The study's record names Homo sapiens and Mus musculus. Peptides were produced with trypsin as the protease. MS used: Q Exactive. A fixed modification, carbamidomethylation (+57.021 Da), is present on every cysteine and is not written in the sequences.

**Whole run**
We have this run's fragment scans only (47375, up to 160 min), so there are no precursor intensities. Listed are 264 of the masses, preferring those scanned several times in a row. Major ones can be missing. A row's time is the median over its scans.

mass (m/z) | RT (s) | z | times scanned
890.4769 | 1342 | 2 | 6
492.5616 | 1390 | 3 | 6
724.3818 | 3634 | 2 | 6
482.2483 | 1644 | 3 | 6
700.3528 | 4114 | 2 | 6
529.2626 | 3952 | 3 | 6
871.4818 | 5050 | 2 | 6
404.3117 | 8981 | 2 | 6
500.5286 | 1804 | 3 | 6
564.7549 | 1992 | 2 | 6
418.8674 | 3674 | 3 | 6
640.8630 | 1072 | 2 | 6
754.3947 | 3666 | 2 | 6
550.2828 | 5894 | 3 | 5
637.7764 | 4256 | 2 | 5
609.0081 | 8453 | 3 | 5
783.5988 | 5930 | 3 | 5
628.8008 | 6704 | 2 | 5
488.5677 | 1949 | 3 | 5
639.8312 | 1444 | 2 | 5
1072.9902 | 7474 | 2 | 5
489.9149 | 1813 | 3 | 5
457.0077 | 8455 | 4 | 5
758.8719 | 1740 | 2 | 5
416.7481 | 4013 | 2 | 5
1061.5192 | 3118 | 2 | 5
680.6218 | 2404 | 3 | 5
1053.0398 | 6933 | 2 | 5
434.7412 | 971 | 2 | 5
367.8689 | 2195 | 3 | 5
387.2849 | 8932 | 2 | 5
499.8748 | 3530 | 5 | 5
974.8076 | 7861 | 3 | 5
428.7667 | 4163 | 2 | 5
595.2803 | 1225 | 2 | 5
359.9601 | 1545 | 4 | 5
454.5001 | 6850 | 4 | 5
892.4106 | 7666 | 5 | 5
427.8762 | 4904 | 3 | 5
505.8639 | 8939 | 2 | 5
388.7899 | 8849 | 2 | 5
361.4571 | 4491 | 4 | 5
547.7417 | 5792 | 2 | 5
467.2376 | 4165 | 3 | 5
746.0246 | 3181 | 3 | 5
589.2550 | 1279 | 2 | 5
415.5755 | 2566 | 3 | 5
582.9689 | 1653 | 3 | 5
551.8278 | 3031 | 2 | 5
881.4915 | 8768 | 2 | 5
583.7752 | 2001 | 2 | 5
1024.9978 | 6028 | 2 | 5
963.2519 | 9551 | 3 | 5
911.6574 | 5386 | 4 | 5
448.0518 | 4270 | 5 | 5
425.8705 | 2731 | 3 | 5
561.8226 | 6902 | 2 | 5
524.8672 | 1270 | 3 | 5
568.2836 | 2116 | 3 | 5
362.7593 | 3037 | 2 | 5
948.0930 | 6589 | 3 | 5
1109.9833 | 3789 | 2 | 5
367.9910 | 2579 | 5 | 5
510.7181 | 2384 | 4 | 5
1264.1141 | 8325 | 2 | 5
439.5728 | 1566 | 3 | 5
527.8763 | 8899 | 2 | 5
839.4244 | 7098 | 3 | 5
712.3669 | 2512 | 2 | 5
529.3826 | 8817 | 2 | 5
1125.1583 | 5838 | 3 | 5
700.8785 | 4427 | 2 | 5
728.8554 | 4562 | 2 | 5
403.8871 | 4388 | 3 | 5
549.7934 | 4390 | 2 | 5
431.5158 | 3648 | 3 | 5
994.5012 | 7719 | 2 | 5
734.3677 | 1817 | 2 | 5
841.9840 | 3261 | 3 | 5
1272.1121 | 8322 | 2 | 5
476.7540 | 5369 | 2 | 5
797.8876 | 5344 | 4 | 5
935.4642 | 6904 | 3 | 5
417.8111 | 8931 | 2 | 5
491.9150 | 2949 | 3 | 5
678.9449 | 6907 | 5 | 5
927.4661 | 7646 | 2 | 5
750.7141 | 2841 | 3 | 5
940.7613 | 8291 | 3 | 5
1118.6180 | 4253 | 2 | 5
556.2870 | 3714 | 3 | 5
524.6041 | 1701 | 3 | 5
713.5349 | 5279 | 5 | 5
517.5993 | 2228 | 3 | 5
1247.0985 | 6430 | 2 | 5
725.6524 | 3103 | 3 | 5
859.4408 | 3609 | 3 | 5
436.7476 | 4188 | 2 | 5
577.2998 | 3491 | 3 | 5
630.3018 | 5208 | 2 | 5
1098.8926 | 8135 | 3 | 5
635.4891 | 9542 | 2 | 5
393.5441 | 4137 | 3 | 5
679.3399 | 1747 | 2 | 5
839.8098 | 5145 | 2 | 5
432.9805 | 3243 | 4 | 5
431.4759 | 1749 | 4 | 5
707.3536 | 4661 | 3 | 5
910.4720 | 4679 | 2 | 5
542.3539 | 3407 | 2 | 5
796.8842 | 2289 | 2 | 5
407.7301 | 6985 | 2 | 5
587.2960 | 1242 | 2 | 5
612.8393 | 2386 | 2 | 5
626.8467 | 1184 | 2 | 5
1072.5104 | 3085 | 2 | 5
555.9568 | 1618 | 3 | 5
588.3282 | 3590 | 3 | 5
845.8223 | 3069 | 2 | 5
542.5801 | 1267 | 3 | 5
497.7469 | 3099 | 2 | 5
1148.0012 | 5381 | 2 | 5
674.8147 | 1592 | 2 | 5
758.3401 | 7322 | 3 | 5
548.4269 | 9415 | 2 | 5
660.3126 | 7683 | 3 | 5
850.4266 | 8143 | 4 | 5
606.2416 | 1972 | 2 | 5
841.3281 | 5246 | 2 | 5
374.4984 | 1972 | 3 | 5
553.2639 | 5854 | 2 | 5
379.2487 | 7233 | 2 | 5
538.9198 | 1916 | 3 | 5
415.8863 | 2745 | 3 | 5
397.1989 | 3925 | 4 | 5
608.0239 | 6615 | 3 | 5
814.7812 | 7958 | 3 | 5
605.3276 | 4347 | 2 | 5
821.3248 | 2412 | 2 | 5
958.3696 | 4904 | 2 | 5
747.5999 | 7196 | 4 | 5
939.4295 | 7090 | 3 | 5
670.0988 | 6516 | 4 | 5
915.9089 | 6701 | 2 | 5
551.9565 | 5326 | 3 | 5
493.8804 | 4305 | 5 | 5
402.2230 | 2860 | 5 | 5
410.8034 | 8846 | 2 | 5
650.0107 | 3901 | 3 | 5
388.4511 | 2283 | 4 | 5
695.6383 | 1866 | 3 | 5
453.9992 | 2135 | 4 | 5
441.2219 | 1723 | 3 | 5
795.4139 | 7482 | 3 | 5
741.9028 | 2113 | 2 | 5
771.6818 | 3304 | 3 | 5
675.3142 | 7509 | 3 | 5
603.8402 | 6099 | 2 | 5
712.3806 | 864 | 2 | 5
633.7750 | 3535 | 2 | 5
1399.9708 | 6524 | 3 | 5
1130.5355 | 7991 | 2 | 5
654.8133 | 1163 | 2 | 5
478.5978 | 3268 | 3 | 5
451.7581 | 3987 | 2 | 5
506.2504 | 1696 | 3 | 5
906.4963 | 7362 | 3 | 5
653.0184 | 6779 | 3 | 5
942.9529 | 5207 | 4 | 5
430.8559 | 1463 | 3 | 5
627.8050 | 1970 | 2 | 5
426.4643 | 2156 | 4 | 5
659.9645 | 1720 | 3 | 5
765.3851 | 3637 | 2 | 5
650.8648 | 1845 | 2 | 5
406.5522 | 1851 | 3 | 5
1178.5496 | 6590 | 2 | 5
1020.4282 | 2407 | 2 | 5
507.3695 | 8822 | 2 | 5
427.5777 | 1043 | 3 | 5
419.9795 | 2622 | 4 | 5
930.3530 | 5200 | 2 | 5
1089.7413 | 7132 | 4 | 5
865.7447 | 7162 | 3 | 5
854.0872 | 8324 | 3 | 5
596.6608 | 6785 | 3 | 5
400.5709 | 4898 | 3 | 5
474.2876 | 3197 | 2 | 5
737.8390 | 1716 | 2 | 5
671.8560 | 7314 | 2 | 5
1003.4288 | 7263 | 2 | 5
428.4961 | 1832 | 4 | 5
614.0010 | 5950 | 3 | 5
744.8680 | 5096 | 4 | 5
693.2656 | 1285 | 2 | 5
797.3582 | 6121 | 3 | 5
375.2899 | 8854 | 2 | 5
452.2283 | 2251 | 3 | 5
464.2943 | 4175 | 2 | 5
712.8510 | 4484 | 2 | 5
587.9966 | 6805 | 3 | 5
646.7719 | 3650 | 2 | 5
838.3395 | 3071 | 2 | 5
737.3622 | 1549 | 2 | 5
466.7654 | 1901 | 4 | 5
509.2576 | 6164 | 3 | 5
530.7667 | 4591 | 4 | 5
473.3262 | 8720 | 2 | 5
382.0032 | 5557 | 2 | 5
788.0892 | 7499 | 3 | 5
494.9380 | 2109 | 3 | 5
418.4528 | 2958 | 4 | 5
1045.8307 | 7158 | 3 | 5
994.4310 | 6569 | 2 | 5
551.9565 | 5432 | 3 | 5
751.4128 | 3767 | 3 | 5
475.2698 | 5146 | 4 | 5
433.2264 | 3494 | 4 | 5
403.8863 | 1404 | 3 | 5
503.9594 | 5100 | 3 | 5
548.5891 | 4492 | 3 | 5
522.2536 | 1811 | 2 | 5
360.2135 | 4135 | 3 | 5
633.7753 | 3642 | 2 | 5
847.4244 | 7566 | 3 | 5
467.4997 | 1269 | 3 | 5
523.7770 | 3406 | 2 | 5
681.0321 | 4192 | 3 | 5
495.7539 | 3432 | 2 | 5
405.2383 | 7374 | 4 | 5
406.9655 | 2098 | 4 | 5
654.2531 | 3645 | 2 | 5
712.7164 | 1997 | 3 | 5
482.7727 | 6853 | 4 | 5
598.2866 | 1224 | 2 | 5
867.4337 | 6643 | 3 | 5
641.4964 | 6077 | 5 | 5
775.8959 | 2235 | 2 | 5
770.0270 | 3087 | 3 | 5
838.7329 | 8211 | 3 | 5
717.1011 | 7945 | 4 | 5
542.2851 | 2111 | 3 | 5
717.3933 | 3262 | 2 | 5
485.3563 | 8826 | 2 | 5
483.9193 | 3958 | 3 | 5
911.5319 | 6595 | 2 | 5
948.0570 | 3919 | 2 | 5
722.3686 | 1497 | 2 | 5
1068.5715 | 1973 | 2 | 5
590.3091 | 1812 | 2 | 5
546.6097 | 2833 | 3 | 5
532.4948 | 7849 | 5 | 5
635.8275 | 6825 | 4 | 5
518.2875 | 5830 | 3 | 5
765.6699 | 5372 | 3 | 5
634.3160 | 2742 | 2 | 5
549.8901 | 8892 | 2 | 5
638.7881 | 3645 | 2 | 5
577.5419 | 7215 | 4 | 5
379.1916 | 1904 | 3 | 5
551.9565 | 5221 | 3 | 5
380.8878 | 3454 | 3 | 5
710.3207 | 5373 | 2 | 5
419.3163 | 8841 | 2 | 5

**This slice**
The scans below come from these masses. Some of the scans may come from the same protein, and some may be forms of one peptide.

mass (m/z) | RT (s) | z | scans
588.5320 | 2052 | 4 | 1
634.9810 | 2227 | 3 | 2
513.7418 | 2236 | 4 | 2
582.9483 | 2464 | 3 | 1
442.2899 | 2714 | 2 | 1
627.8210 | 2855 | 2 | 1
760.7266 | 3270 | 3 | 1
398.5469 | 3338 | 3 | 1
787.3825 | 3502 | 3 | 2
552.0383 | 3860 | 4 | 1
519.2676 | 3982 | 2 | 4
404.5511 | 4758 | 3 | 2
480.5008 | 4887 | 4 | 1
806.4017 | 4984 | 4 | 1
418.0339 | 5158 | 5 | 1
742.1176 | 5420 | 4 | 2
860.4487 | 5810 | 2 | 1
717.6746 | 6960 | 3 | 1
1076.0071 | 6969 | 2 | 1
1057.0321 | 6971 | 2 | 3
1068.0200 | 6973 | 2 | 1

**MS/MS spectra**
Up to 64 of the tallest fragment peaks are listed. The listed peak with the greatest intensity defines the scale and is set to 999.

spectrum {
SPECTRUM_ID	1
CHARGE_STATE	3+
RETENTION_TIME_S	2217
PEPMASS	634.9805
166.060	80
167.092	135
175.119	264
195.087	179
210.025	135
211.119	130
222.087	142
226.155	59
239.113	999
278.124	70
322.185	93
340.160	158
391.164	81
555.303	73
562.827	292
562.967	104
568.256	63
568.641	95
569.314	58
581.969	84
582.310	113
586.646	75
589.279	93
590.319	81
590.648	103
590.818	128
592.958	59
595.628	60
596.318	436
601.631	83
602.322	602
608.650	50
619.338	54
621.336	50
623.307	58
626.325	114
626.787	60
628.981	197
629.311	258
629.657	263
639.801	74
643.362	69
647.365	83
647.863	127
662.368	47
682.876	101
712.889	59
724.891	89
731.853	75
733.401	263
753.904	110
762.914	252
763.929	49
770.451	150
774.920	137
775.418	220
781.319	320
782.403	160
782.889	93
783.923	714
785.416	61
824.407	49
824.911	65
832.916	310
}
Best match: THTTALAGRSPS(ph)PASGRR
How sure: 55%
Could also be: THTTALAGRS(ph)PSPASGRR, 30%; anything else, 15%
Protein: Serine/arginine repetitive matrix protein 2 (SRRM2, Q9UQ35, Homo sapiens)
Fragment ions (top candidate):
175.119  y1
643.362  y6
322.185  y6²⁺
639.801  y12²⁺
832.916  y16²⁺
239.113  b2
340.160  b3
555.303  y11-H3PO4²⁺
590.818  y12-H3PO4²⁺
647.365  y13-H3PO4²⁺
682.876  y14-H3PO4²⁺
733.401  y15-H3PO4²⁺
783.923  y16-H3PO4²⁺
824.407  y16-NH3²⁺
211.119  a2
602.322  precursor-H3PO4³⁺
628.981  precursor-H2O³⁺
629.311  precursor-NH3³⁺
647.863  y13-H3PO4²⁺ 13C
824.911  y16-NH3²⁺ 13C

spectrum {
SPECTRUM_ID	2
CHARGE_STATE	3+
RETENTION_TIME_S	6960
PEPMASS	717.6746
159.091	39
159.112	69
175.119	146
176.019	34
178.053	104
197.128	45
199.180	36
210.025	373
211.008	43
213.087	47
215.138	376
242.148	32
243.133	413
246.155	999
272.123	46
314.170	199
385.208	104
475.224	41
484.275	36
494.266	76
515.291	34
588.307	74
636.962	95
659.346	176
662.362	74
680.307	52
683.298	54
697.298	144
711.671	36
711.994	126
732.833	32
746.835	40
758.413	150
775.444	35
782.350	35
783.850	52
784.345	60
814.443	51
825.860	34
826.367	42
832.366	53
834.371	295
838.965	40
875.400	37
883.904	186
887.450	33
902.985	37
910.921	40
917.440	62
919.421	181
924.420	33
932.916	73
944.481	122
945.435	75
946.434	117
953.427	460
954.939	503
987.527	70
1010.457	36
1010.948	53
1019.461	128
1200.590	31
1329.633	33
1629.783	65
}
Best match: LEAAVTQAEQQGEVALNDAR and a potassium ion in place of a proton (+37.956 Da), position not fixed by the fragments
How sure: 90%
Fragment ions:
175.119  y1
246.155  y2
475.224  y4
588.307  y5
659.346  y6
758.413  y7
887.450  y8
944.481  y9
1200.590  y11
783.850  y14²⁺
834.371  y15²⁺
883.904  y16²⁺
919.421  y17²⁺
954.939  y18²⁺
636.962  y18³⁺
1019.461  y19²⁺
243.133  b2
314.170  b3
385.208  b4
484.275  b5
825.860  y15-NH3²⁺
875.400  y16-NH3²⁺
946.434  y18-NH3²⁺
1010.457  y19-H2O²⁺
1010.948  y19-NH3²⁺
215.138  a2
711.671  precursor-H2O³⁺
711.994  precursor-NH3³⁺
242.148  int(AAV)
272.123  int(EAA)
784.345  y14²⁺ 13C
826.367  y15-NH3²⁺ 13C

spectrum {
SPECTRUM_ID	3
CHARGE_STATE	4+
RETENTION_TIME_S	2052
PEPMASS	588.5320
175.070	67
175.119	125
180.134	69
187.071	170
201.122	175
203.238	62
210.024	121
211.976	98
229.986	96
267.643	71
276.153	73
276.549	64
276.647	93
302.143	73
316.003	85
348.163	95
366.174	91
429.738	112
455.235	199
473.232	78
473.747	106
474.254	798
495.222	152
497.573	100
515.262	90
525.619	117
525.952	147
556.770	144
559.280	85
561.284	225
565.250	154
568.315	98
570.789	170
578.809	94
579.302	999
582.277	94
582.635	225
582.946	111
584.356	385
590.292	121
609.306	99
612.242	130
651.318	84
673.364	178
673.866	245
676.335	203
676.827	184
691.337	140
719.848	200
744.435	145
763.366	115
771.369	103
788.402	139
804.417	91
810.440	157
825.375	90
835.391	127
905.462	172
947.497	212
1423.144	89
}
Best match: GRGPSPEGSSSTESSPEHPPKSR as its M+1 isotope
How sure: 90%
Protein: Serine/arginine repetitive matrix protein 2 (SRRM2, Q9UQ35, Homo sapiens)
Fragment ions:
175.119  y1
584.356  y5
947.497  y8
474.254  y8²⁺
561.284  y10²⁺
676.335  y12²⁺
719.848  y13²⁺
763.366  y14²⁺
835.391  y16²⁺
455.235  b5
276.647  b6²⁺
825.375  b9
267.643  b6-H2O²⁺

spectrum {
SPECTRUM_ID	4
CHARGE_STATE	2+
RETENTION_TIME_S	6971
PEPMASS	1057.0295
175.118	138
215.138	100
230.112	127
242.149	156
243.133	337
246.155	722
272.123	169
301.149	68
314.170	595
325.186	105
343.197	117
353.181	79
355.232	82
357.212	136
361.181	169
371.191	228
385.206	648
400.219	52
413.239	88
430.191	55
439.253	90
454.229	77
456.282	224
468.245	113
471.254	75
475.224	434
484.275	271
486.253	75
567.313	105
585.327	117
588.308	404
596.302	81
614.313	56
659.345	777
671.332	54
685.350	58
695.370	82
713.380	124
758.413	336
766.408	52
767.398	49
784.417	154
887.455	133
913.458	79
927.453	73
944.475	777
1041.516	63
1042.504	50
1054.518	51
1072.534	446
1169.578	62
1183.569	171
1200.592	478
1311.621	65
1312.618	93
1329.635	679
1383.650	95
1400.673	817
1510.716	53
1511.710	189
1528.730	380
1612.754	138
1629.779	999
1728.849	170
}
Relative to scan 2, the neutral mass is about 37.96 Da lighter. The peaks in common include that scan's y2, y4, y5, y6, y7, y8, y9 and y11.
Best match: LEAAVTQAEQQGEVALNDAR
How sure: 99%
Fragment ions:
175.118  y1
246.155  y2
361.181  y3
475.224  y4
588.308  y5
659.345  y6
758.413  y7
887.455  y8
944.475  y9
1072.534  y10
1200.592  y11
1329.635  y12
1400.673  y13
1528.730  y14
1629.779  y15
1728.849  y16
243.133  b2
314.170  b3
385.206  b4
484.275  b5
585.327  b6
713.380  b7
784.417  b8
913.458  b9
1041.516  b10
1169.578  b11
927.453  y9-NH3
1054.518  y10-H2O
1183.569  y11-NH3
1311.621  y12-H2O
1312.618  y12-NH3
1383.650  y13-NH3
1510.716  y14-H2O
1511.710  y14-NH3
1612.754  y15-NH3
567.313  b6-H2O
695.370  b7-H2O
766.408  b8-H2O
767.398  b8-NH3
215.138  a2
357.212  a4
456.282  a5
230.112  int(TQ)
242.149  int(AAV)
272.123  int(EAA)
301.149  int(TQA)
343.197  int(AAVT)
371.191  int(EAAV)
400.219  int(AVTQ)
413.239  int(EVAL)
430.191  int(TQAE)

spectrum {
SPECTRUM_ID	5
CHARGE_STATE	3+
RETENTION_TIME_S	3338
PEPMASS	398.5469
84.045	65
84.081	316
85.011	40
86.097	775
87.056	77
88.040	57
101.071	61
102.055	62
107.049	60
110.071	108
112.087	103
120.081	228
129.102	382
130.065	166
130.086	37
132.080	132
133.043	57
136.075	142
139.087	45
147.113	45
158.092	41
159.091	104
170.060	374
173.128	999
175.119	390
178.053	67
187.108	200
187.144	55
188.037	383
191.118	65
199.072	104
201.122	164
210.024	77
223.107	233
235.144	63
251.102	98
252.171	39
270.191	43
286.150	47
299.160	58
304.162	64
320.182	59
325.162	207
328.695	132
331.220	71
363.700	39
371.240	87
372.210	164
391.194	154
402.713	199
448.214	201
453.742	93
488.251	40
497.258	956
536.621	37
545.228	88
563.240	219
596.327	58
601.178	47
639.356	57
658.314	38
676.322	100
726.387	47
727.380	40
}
Best match: SLSYSPVERR
How sure: 99%
Protein: Serine/arginine repetitive matrix protein 2 (SRRM2, Q9UQ35, Homo sapiens)
Fragment ions:
175.119  y1
331.220  y2
328.695  y5²⁺
372.210  y6²⁺
453.742  y7²⁺
497.258  y8²⁺
201.122  b2
158.092  y1-NH3
639.356  y5-NH3
320.182  y5-NH3²⁺
726.387  y6-NH3
363.700  y6-NH3²⁺
488.251  y8-H2O²⁺
173.128  a2
223.107  int(SY-CO)
251.102  int(SY)
286.150  int(ER)
84.045  immonium E-H2O
86.097  immonium L/I
102.055  immonium E
112.087  immonium R-NH3
136.075  immonium Y

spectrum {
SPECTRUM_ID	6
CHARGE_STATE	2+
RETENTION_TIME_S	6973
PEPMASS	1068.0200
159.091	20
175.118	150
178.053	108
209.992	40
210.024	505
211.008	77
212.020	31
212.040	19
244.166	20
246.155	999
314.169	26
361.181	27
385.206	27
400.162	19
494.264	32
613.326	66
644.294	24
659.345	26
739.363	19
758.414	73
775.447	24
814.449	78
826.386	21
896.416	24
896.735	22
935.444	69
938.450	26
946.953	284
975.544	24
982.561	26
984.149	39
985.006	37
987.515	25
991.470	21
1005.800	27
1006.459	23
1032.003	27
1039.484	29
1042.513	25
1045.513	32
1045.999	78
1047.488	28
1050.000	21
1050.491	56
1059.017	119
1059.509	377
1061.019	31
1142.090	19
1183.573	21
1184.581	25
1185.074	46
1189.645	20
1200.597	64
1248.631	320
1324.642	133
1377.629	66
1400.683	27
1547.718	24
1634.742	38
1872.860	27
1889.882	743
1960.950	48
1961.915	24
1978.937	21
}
Relative to scan 4, this peptide measures about 21.98 Da heavier. The peaks in common include scan 4's b3, b4, y1, y2, y3, y6, y7 and y11. Shifted by that mass: that scan's b9 to 935.444.
Best match: LEAAVTQAEQQGEVALNDAR with a sodium ion in place of a proton (+21.982 Da) (unlocalised)
How sure: 90%
Fragment ions:
175.118  y1
246.155  y2
361.181  y3
659.345  y6
758.414  y7
1200.597  y11
826.386  y15²⁺
946.953  y18²⁺
314.169  b3
385.206  b4
935.444  b9
1377.629  b13
1547.718  b15
1889.882  b18
1183.573  y11-NH3
1634.742  y15-NH3
938.450  y18-NH3²⁺
1872.860  b18-NH3
1059.017  precursor-H2O²⁺
1059.509  precursor-NH3²⁺
1184.581  y11-NH3 13C

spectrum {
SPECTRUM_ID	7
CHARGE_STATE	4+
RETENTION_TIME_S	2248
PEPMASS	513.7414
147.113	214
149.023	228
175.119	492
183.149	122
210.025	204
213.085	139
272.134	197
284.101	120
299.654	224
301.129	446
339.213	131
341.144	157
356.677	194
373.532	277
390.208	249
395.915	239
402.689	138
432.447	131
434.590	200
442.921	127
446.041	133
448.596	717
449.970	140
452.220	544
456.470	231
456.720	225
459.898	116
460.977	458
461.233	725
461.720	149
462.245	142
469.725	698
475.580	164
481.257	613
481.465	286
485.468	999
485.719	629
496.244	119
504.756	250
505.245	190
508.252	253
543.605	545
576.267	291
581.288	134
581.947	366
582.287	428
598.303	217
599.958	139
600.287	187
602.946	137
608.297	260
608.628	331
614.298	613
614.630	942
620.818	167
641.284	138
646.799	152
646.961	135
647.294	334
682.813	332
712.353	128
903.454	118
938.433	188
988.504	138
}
Best match: IPDHQRTS(ph)VPENHAQSR
How sure: 55%
Could also be: IPDHQRT(ph)SVPENHAQSR, 20%; anything else, 25%
Protein: Serine/arginine repetitive matrix protein 2 (SRRM2, Q9UQ35, Homo sapiens), if the peptide is right
Fragment ions (top candidate):
175.119  y1
390.208  y3
598.303  y5
299.654  y5²⁺
712.353  y6
356.677  y6²⁺
938.433  y8
469.725  y8²⁺
576.267  y14³⁺
432.447  y14⁴⁺
646.961  y16³⁺
485.468  y16⁴⁺
581.288  y5-NH3
183.149  a2
485.719  y16⁴⁺ 13C

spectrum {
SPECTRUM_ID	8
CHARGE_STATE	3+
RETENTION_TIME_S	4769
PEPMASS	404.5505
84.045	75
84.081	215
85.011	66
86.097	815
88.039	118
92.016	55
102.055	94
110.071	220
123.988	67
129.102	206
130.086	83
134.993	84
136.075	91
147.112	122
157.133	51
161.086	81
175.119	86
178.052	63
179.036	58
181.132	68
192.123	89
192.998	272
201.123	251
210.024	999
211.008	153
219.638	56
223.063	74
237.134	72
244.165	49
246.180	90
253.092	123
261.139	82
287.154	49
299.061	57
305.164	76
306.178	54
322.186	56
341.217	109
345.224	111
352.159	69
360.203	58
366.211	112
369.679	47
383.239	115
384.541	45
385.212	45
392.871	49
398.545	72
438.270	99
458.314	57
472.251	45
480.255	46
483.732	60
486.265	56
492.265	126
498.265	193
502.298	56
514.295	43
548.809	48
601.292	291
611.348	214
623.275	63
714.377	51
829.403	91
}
Best match: DLRESPAQAPK
How sure: 99%
Protein: Probable G-protein coupled receptor 179 (GPR179, Q6PRD1, Homo sapiens)
Fragment ions:
147.112  y1
244.165  y2
514.295  y5
611.348  y6
306.178  y6²⁺
492.265  y9²⁺
548.809  y10²⁺
601.292  b5
129.102  y1-H2O
130.086  y1-NH3
88.039  a1
201.123  a2
398.545  precursor-H2O³⁺
486.265  int(LRES)
84.045  immonium E-H2O
84.081  immonium K-NH3
86.097  immonium L/I
102.055  immonium E

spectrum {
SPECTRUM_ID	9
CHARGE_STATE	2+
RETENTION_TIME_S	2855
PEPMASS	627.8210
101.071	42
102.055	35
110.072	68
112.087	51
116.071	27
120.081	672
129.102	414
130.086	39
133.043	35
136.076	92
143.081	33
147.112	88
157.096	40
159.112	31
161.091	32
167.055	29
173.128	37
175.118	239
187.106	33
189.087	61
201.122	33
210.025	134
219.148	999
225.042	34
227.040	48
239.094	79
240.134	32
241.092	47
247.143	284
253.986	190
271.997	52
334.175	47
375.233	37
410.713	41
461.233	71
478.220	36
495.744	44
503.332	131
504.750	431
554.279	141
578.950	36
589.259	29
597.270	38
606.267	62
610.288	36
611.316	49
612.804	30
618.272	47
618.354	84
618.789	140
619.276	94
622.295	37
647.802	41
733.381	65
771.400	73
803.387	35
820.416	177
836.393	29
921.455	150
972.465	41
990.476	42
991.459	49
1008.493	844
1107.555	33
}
Best match: FVSTSDDKSLR
How sure: 99%
Protein: Pre-mRNA-processing factor 17 (CDC40, O60508, Homo sapiens)
Fragment ions:
175.118  y1
375.233  y3
503.332  y4
618.354  y5
733.381  y6
820.416  y7
410.713  y7²⁺
921.455  y8
461.233  y8²⁺
1008.493  y9
504.750  y9²⁺
1107.555  y10
554.279  y10²⁺
247.143  b2
334.175  b3
803.387  y7-NH3
990.476  y9-H2O
991.459  y9-NH3
495.744  y9-H2O²⁺
219.148  a2
159.112  int(VS-CO)
161.091  int(ST-CO)
173.128  int(SL-CO)
187.106  int(VS)
189.087  int(ST)
201.122  int(SL)
112.087  immonium R-NH3
120.081  immonium F

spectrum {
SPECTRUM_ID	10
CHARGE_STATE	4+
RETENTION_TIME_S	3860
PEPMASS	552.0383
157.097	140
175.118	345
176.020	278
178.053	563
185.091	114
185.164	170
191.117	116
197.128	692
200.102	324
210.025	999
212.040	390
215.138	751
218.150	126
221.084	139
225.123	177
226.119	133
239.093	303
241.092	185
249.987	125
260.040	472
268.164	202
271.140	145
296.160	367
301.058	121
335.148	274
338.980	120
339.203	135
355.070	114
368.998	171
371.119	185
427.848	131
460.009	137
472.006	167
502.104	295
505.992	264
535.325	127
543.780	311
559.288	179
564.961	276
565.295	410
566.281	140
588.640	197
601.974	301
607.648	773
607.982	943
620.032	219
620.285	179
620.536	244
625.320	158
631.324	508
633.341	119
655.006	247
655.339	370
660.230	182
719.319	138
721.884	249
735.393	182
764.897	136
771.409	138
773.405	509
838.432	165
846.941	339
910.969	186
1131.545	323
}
Best match: ELAAGAFGTKKPNADEMKQAK
How sure: 90%
Protein: Helicase-like transcription factor (HLTF, Q14527, Homo sapiens)
Fragment ions:
218.150  y2
1131.545  y10
566.281  y10²⁺
773.405  y14²⁺
846.941  y15²⁺
564.961  y15³⁺
588.640  y16³⁺
910.969  y17²⁺
607.648  y17³⁺
631.324  y18³⁺
655.006  y19³⁺
764.897  y14-NH3²⁺
838.432  y15-NH3²⁺
225.123  b2-H2O
296.160  b3-H2O
215.138  a2
200.102  int(AAG)
271.140  int(AAGA)
565.295  y15³⁺ 13C
607.982  y17³⁺ 13C
655.339  y19³⁺ 13C

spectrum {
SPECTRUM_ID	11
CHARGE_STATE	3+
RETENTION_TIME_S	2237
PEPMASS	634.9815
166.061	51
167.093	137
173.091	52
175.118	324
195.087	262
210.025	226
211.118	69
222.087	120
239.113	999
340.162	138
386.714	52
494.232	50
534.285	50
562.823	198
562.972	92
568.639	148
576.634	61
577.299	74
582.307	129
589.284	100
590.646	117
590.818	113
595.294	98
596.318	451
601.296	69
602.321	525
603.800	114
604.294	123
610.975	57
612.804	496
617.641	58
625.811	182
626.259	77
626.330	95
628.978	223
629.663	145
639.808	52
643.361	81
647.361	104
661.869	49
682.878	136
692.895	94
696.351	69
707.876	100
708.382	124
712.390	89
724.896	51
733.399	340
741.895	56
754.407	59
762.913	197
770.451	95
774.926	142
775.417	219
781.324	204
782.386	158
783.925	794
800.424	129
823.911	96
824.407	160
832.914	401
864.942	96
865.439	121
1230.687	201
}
Best match: THTTALAGRSPS(ph)PASGRR
How sure: 60%
Could also be: THTTALAGRS(ph)PSPASGRR, 25%
Protein: Serine/arginine repetitive matrix protein 2 (SRRM2, Q9UQ35, Homo sapiens)
Fragment ions (top candidate):
175.118  y1
643.361  y6
604.294  y11²⁺
639.808  y12²⁺
696.351  y13²⁺
782.386  y15²⁺
832.914  y16²⁺
601.296  y17³⁺
239.113  b2
340.162  b3
626.330  y6-NH3
712.390  y7-H3PO4
590.818  y12-H3PO4²⁺
647.361  y13-H3PO4²⁺
682.878  y14-H3PO4²⁺
733.399  y15-H3PO4²⁺
783.925  y16-H3PO4²⁺
823.911  y16-H2O²⁺
824.407  y16-NH3²⁺
494.232  b5-H2O
211.118  a2
602.321  precursor-H3PO4³⁺
628.978  precursor-H2O³⁺
173.091  int(TA)

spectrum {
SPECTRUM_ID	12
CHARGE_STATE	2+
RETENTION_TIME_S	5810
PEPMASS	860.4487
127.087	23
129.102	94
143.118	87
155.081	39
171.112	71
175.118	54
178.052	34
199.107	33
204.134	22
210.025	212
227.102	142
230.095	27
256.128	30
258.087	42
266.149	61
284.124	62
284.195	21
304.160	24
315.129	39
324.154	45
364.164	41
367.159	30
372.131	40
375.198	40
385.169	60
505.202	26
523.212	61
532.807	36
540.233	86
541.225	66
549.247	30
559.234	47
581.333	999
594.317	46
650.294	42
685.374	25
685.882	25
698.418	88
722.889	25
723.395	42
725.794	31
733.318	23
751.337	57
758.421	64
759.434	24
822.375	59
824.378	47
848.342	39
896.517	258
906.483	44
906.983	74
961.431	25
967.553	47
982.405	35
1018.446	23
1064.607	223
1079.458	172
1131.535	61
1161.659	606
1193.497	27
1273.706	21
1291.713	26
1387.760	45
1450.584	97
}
Best match: SSTGPEPPAPTPLLAER
How sure: 99%
Protein: Serine/arginine repetitive matrix protein 2 (SRRM2, Q9UQ35, Homo sapiens)
Fragment ions:
175.118  y1
304.160  y2
375.198  y3
698.418  y6
896.517  y8
967.553  y9
1064.607  y10
532.807  y10²⁺
1161.659  y11
581.333  y11²⁺
1387.760  y13
722.889  y14²⁺
559.234  b6
824.378  b9
685.374  y13-H2O²⁺
315.129  b4-H2O
541.225  b6-H2O
127.087  int(GP-CO)
155.081  int(GP)
199.107  int(PT)
227.102  int(PE)
256.128  int(TGP)
266.149  int(PPA)
284.124  int(GPE)
324.154  int(PEP)
385.169  int(TGPE)
723.395  y14²⁺ 13C
Probable co-eluting peptide: GLLDSEDCKLPCNPCATTNACGK, 3+, precursor 861.04. Ions: b2 171.112, y2 204.134, b3 284.195, y3 364.164, y5 549.247, y6 650.294, y7 751.337, y8 822.375, y9 982.405, b9 1018.446, y10 1079.458, b10 1131.535, y11 1193.497, y13 1450.584

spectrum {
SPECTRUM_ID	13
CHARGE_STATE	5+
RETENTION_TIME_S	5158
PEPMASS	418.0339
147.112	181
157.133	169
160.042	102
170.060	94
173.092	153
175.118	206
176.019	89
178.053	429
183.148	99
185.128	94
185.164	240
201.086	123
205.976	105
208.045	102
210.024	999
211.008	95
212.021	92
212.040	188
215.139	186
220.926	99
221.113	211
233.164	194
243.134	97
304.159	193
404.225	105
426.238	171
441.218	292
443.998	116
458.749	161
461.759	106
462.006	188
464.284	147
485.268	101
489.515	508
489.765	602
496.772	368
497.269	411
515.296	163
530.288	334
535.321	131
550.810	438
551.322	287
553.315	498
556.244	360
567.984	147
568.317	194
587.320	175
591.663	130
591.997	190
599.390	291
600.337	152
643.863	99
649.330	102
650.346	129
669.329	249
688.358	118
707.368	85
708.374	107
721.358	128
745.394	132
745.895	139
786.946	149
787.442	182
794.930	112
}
Best match: LEAALVKRPNPDILDHER
How sure: 99%
Protein: Serine/arginine repetitive matrix protein 2 (SRRM2, Q9UQ35, Homo sapiens)
Fragment ions:
175.118  y1
304.159  y2
441.218  y3
221.113  y3²⁺
556.244  y4
669.329  y5
745.394  y12²⁺
497.269  y12³⁺
794.930  y13²⁺
530.288  y13³⁺
567.984  y14³⁺
591.663  y15³⁺
243.134  b2
643.863  b12-H2O²⁺
215.139  a2
650.346  int(PNPDIL)
568.317  y14³⁺ 13C
591.997  y15³⁺ 13C
745.895  y12²⁺ 13C

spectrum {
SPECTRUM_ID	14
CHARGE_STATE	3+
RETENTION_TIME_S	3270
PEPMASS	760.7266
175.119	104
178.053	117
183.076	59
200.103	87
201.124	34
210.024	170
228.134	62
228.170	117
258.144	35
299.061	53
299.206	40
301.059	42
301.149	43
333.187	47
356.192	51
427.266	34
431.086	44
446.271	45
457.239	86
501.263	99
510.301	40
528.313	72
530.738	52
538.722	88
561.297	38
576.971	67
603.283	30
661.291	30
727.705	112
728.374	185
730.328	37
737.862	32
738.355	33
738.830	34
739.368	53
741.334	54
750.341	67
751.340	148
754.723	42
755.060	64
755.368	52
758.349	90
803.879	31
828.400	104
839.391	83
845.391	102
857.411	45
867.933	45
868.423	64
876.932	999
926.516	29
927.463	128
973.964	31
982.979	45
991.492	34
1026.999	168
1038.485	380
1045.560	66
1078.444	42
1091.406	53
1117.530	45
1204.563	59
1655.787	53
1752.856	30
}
Best match: VKAQTPPGPSLSGSKSPCPQEK
How sure: 99%
Protein: Serine/arginine repetitive matrix protein 2 (SRRM2, Q9UQ35, Homo sapiens)
Fragment ions:
501.263  y4
661.291  y5
758.349  y6
845.391  y7
1117.530  y10
1204.563  y11
1655.787  y16
828.400  y16²⁺
1752.856  y17
876.932  y17²⁺
927.463  y18²⁺
991.492  y19²⁺
1026.999  y20²⁺
727.705  y21³⁺
228.170  b2
299.206  b3
427.266  b4
528.313  b5
258.144  y2-H2O
741.334  y6-NH3
867.933  y17-H2O²⁺
868.423  y17-NH3²⁺
982.979  y19-NH3²⁺
510.301  b5-H2O
754.723  precursor-H2O³⁺
755.060  precursor-NH3³⁺
200.103  int(AQ)
201.124  int(SL)
301.149  int(AQT)

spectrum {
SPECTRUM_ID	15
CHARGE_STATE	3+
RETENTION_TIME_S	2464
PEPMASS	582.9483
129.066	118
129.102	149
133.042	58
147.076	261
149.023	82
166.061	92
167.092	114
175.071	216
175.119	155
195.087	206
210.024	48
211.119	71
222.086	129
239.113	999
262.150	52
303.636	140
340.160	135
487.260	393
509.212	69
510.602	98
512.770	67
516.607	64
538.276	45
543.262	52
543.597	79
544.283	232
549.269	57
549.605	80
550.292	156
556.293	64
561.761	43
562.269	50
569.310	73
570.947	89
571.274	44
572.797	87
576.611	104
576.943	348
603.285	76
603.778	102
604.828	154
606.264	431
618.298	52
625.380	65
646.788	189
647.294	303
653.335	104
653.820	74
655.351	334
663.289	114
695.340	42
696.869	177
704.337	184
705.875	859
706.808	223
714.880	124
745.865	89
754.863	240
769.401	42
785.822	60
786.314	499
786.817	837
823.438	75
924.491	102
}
Best match: THTTALAGRSPS(ph)PASGR
How sure: 85%
Could also be: THTTALAGRS(ph)PSPASGR, 15%
Protein: Serine/arginine repetitive matrix protein 2 (SRRM2, Q9UQ35, Homo sapiens)
Fragment ions (top candidate):
175.119  y1
487.260  y5
561.761  y11²⁺
618.298  y12²⁺
653.820  y13²⁺
704.337  y14²⁺
754.863  y15²⁺
239.113  b2
340.160  b3
653.335  y7-H3PO4
512.770  y11-H3PO4²⁺
569.310  y12-H3PO4²⁺
604.828  y13-H3PO4²⁺
655.351  y14-H3PO4²⁺
695.340  y14-H2O²⁺
705.875  y15-H3PO4²⁺
745.865  y15-H2O²⁺
211.119  a2
550.292  precursor-H3PO4³⁺
576.943  precursor-H2O³⁺
129.066  int(AG)

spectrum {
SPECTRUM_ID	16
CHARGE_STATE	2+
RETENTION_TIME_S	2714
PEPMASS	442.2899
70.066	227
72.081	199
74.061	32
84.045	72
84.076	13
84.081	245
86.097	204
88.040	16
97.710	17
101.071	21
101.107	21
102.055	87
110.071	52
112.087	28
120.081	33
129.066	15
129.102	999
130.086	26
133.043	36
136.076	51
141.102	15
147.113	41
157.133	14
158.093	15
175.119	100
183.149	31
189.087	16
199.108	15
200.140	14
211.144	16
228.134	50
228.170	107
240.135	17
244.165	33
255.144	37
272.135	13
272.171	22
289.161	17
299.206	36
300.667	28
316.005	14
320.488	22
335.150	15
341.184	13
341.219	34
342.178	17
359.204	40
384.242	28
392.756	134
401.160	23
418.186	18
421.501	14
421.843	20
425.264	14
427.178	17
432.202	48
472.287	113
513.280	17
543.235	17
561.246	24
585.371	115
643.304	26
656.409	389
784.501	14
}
Best match: VKAIISPR
How sure: 99%
Protein: Serine/arginine repetitive matrix protein 2 (SRRM2, Q9UQ35, Homo sapiens)
Fragment ions:
175.119  y1
272.171  y2
359.204  y3
472.287  y4
585.371  y5
656.409  y6
784.501  y7
392.756  y7²⁺
228.170  b2
299.206  b3
158.093  y1-NH3
255.144  y2-NH3
342.178  y3-NH3
228.134  y4-NH3²⁺
384.242  y7-NH3²⁺
211.144  b2-NH3
200.140  int(KA)
70.066  immonium P
72.081  immonium V
84.081  immonium K-NH3
86.097  immonium L/I
101.107  immonium K
112.087  immonium R-NH3

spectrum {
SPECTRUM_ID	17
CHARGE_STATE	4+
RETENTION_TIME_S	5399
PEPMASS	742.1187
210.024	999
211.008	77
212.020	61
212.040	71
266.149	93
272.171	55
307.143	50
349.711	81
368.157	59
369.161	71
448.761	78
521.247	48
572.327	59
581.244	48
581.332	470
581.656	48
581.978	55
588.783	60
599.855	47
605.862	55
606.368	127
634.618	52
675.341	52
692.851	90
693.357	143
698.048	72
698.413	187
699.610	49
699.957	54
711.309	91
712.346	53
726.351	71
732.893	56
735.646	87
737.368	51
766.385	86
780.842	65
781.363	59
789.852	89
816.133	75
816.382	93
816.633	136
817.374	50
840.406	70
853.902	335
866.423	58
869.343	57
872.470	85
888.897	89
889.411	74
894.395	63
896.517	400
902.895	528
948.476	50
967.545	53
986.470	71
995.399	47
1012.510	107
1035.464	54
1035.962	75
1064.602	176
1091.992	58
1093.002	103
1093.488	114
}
Best match: SATRPS(ph)PSPERSSTGPEPPAPTPLLAER
How sure: 40%
Could also be: SATRPSPS(ph)PERSSTGPEPPAPTPLLAER, 30%; S(ph)ATRPSPSPERSSTGPEPPAPTPLLAER, 5%; anything else, 25%
Protein: Serine/arginine repetitive matrix protein 2 (SRRM2, Q9UQ35, Homo sapiens), if the peptide is right
Fragment ions (top candidate):
698.413  y6
349.711  y6²⁺
896.517  y8
448.761  y8²⁺
967.545  y9
1064.602  y10
581.332  y11²⁺
789.852  b15²⁺
902.895  b17²⁺
634.618  b18³⁺
1035.464  b20²⁺
572.327  y11-H2O²⁺
766.385  b8-H3PO4
712.346  b14-H3PO4²⁺
780.842  b15-H2O²⁺
853.902  b17-H3PO4²⁺
986.470  b20-H3PO4²⁺
266.149  int(PPA)
1035.962  b20²⁺ 13C

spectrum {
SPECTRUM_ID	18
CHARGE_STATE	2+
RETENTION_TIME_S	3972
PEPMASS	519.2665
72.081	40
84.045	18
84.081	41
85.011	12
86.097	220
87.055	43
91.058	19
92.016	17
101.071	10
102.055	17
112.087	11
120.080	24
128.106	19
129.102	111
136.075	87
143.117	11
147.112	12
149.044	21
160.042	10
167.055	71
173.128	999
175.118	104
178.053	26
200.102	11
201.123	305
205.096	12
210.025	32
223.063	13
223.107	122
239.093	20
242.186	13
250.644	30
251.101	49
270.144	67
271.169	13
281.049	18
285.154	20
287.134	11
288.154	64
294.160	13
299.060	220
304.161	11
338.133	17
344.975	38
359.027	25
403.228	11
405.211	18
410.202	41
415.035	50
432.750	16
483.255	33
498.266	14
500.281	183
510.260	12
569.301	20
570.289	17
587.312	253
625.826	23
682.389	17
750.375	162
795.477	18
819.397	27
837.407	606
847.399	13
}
Relative to scan 5, the neutral mass is about 156.10 Da lighter. The peaks in common include that scan's b2 and y1. Moved by the same mass, divided by the ion's charge: scan 5's y5²⁺ to 250.644 (y4²⁺ here), y6²⁺ to 294.160 (y5²⁺ here).
Best match: SLSYSPVER
How sure: 99%
Protein: Serine/arginine repetitive matrix protein 2 (SRRM2, Q9UQ35, Homo sapiens)
Fragment ions:
175.118  y1
304.161  y2
403.228  y3
500.281  y4
250.644  y4²⁺
587.312  y5
294.160  y5²⁺
750.375  y6
837.407  y7
201.123  b2
288.154  b3
287.134  y2-NH3
483.255  y4-NH3
569.301  y5-H2O
570.289  y5-NH3
285.154  y5-H2O²⁺
819.397  y7-H2O
410.202  y7-H2O²⁺
270.144  b3-H2O
173.128  a2
510.260  precursor-H2O²⁺
223.107  int(SY-CO)
251.101  int(SY)
338.133  int(SYS)
72.081  immonium V
84.045  immonium E-H2O
86.097  immonium L/I
102.055  immonium E
112.087  immonium R-NH3
136.075  immonium Y

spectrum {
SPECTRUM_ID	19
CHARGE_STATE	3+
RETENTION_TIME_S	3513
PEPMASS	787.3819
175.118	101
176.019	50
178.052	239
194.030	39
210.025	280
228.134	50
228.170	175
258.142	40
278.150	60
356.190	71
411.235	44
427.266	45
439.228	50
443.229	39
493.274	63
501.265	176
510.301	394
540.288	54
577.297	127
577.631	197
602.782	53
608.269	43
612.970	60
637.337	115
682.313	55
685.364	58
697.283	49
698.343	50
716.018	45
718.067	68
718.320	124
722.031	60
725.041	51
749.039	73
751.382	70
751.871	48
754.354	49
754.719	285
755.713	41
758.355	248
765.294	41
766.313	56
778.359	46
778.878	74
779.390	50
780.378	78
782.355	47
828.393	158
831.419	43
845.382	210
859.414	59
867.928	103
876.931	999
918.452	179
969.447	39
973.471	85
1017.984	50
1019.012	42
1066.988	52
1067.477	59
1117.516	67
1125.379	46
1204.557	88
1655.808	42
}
Relative to scan 14, the neutral mass is about 79.97 Da heavier. Recurring here: scan 14's y4, y6, y7, y10, y11, y16, y16²⁺ and y17²⁺. Shifted by that mass, divided by the ion's charge: that scan's b5 to 608.269, y20²⁺ to 1066.988, y21³⁺ to 754.354.
Best match: VKAQT(ph)PPGPSLSGSKSPCPQEK
How sure: 99%
Protein: Serine/arginine repetitive matrix protein 2 (SRRM2, Q9UQ35, Homo sapiens)
Fragment ions:
501.265  y4
758.355  y6
845.382  y7
973.471  y8
1117.516  y10
1204.557  y11
602.782  y11²⁺
751.382  y14²⁺
1655.808  y16
828.393  y16²⁺
876.931  y17²⁺
1066.988  y20²⁺
754.354  y21³⁺
228.170  b2
427.266  b4
608.269  b5
859.414  b8
258.142  y2-H2O
867.928  y17-H2O²⁺
918.452  y18-H3PO4²⁺
1017.984  y20-H3PO4²⁺
510.301  b5-H3PO4
754.719  precursor-H3PO4³⁺

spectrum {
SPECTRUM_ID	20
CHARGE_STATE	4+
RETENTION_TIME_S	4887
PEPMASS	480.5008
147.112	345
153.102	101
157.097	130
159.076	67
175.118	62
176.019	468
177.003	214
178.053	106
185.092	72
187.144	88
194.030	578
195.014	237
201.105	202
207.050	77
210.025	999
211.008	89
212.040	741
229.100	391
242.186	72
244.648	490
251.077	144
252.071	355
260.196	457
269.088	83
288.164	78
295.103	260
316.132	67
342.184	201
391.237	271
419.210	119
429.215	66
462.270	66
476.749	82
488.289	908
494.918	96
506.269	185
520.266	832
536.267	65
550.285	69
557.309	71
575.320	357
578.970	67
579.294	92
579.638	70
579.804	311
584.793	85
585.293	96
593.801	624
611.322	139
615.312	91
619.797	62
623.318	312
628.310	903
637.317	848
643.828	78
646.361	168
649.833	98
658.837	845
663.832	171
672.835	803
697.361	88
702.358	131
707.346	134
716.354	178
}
Best match: SPIRQDRGEFSASPMLK
How sure: 99%
Protein: Serine/arginine repetitive matrix protein 2 (SRRM2, Q9UQ35, Homo sapiens)
Fragment ions:
147.112  y1
260.196  y2
391.237  y3
488.289  y4
244.648  y4²⁺
575.320  y5
288.164  y5²⁺
646.361  y6
578.970  y15³⁺
611.322  y16³⁺
185.092  b2
697.361  b6
520.266  b9²⁺
593.801  b10²⁺
637.317  b11²⁺
672.835  b12²⁺
716.354  b13²⁺
242.186  y2-H2O
557.309  y5-H2O
584.793  b10-H2O²⁺
585.293  b10-NH3²⁺
628.310  b11-H2O²⁺
663.832  b12-H2O²⁺
707.346  b13-H2O²⁺
157.097  a2
159.076  int(SA)
201.105  int(PM-CO)
229.100  int(PM)
316.132  int(SPM)
342.184  int(PML)
429.215  int(SPML)

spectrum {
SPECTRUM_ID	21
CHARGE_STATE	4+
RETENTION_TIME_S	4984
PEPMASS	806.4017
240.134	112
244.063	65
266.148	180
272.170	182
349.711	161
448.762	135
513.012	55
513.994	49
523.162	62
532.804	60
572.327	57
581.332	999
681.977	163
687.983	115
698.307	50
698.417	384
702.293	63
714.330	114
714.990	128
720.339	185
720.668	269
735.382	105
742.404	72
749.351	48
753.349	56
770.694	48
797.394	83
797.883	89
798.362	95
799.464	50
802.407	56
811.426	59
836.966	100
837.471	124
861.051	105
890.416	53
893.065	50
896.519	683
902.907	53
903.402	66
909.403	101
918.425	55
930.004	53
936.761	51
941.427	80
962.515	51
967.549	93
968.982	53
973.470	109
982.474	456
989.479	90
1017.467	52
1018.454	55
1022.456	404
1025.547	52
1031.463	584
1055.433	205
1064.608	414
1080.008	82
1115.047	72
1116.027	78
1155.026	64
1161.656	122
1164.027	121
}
Best match: EKSATRPS(ph)PSPERSSTGPEPPAPTPLLAER
How sure: 25%
Could also be: EKSATRPSPS(ph)PERSSTGPEPPAPTPLLAER, 15%; EKS(ph)ATRPSPSPERSSTGPEPPAPTPLLAER, 10%; anything else, 50%
Protein: Serine/arginine repetitive matrix protein 2 (SRRM2, Q9UQ35, Homo sapiens), if the peptide is right
Fragment ions (top candidate):
698.417  y6
349.711  y6²⁺
799.464  y7
896.519  y8
448.762  y8²⁺
967.549  y9
1064.608  y10
532.804  y10²⁺
1161.656  y11
581.332  y11²⁺
918.425  b17²⁺
1031.463  b19²⁺
687.983  b19³⁺
720.339  b20³⁺
1164.027  b22²⁺
572.327  y11-H2O²⁺
240.134  b2-H2O
909.403  b17-H2O²⁺
982.474  b19-H3PO4²⁺
1022.456  b19-H2O²⁺
1115.047  b22-H3PO4²⁺
1155.026  b22-H2O²⁺
266.148  int(PPA)
720.668  b20³⁺ 13C

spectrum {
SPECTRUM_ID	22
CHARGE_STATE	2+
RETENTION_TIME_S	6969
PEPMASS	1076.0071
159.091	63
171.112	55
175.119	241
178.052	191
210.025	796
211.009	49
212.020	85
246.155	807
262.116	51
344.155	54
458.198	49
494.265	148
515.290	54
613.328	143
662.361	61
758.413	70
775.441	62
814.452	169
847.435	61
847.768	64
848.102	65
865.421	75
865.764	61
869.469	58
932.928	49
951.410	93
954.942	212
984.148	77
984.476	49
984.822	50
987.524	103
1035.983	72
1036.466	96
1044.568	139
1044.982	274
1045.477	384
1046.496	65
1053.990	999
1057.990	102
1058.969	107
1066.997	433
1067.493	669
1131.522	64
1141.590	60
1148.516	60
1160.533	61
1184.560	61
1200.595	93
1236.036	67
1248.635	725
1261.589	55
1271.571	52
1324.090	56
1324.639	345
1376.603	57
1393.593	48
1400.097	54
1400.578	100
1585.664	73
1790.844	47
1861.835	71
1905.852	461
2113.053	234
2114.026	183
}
Best match: no peptide assigned

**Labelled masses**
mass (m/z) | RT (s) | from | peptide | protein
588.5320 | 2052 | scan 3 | GRGPSPEGSSSTESSPEHPPKSR as its M+1 isotope | SRRM2
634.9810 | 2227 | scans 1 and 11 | THTTALAGRSPS(ph)PASGRR (site uncertain) | SRRM2
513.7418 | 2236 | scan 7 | IPDHQRTS(ph)VPENHAQSR (uncertain) | SRRM2, if the peptide is right
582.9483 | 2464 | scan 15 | THTTALAGRSPS(ph)PASGR (site uncertain) | SRRM2
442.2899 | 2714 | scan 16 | VKAIISPR | SRRM2
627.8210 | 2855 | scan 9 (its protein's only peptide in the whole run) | FVSTSDDKSLR | CDC40 (rests on one peptide)
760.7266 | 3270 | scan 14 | VKAQTPPGPSLSGSKSPCPQEK | SRRM2
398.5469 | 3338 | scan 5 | SLSYSPVERR | SRRM2
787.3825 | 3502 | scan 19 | VKAQT(ph)PPGPSLSGSKSPCPQEK | SRRM2
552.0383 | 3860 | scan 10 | ELAAGAFGTKKPNADEMKQAK | HLTF
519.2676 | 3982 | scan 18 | SLSYSPVER | SRRM2
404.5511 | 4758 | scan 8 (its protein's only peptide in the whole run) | DLRESPAQAPK | GPR179 (rests on one peptide)
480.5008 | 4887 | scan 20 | SPIRQDRGEFSASPMLK | SRRM2
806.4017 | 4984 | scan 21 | EKSATRPS(ph)PSPERSSTGPEPPAPTPLLAER (only a guess) | SRRM2, if the peptide is right
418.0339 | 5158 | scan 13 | LEAALVKRPNPDILDHER | SRRM2
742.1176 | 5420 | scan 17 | SATRPS(ph)PSPERSSTGPEPPAPTPLLAER (only a guess) | SRRM2, if the peptide is right
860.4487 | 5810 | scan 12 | SSTGPEPPAPTPLLAER | SRRM2
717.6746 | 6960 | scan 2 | LEAAVTQAEQQGEVALNDAR plus a potassium ion in place of a proton (+37.956 Da), site not determined | -
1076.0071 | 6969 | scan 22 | unknown | -
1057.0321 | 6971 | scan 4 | LEAAVTQAEQQGEVALNDAR | -
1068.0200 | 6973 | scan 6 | LEAAVTQAEQQGEVALNDAR and a sodium ion in place of a proton (+21.982 Da), position not fixed by the fragments | -

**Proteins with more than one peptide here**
- Scans 1, 3, 5, 11, 12, 13, 14, 15, 16, 18, 19 and 20: 10 peptides of Serine/arginine repetitive matrix protein 2 (SRRM2, Q9UQ35, Homo sapiens). These scans cover residues 45-62, 286-303, 357-373, 919-926, 999-1020, 1112-1128, 1644-1666 and 2690-2699 of its 2752 residues. Scans 7, 17 and 21 may belong here too.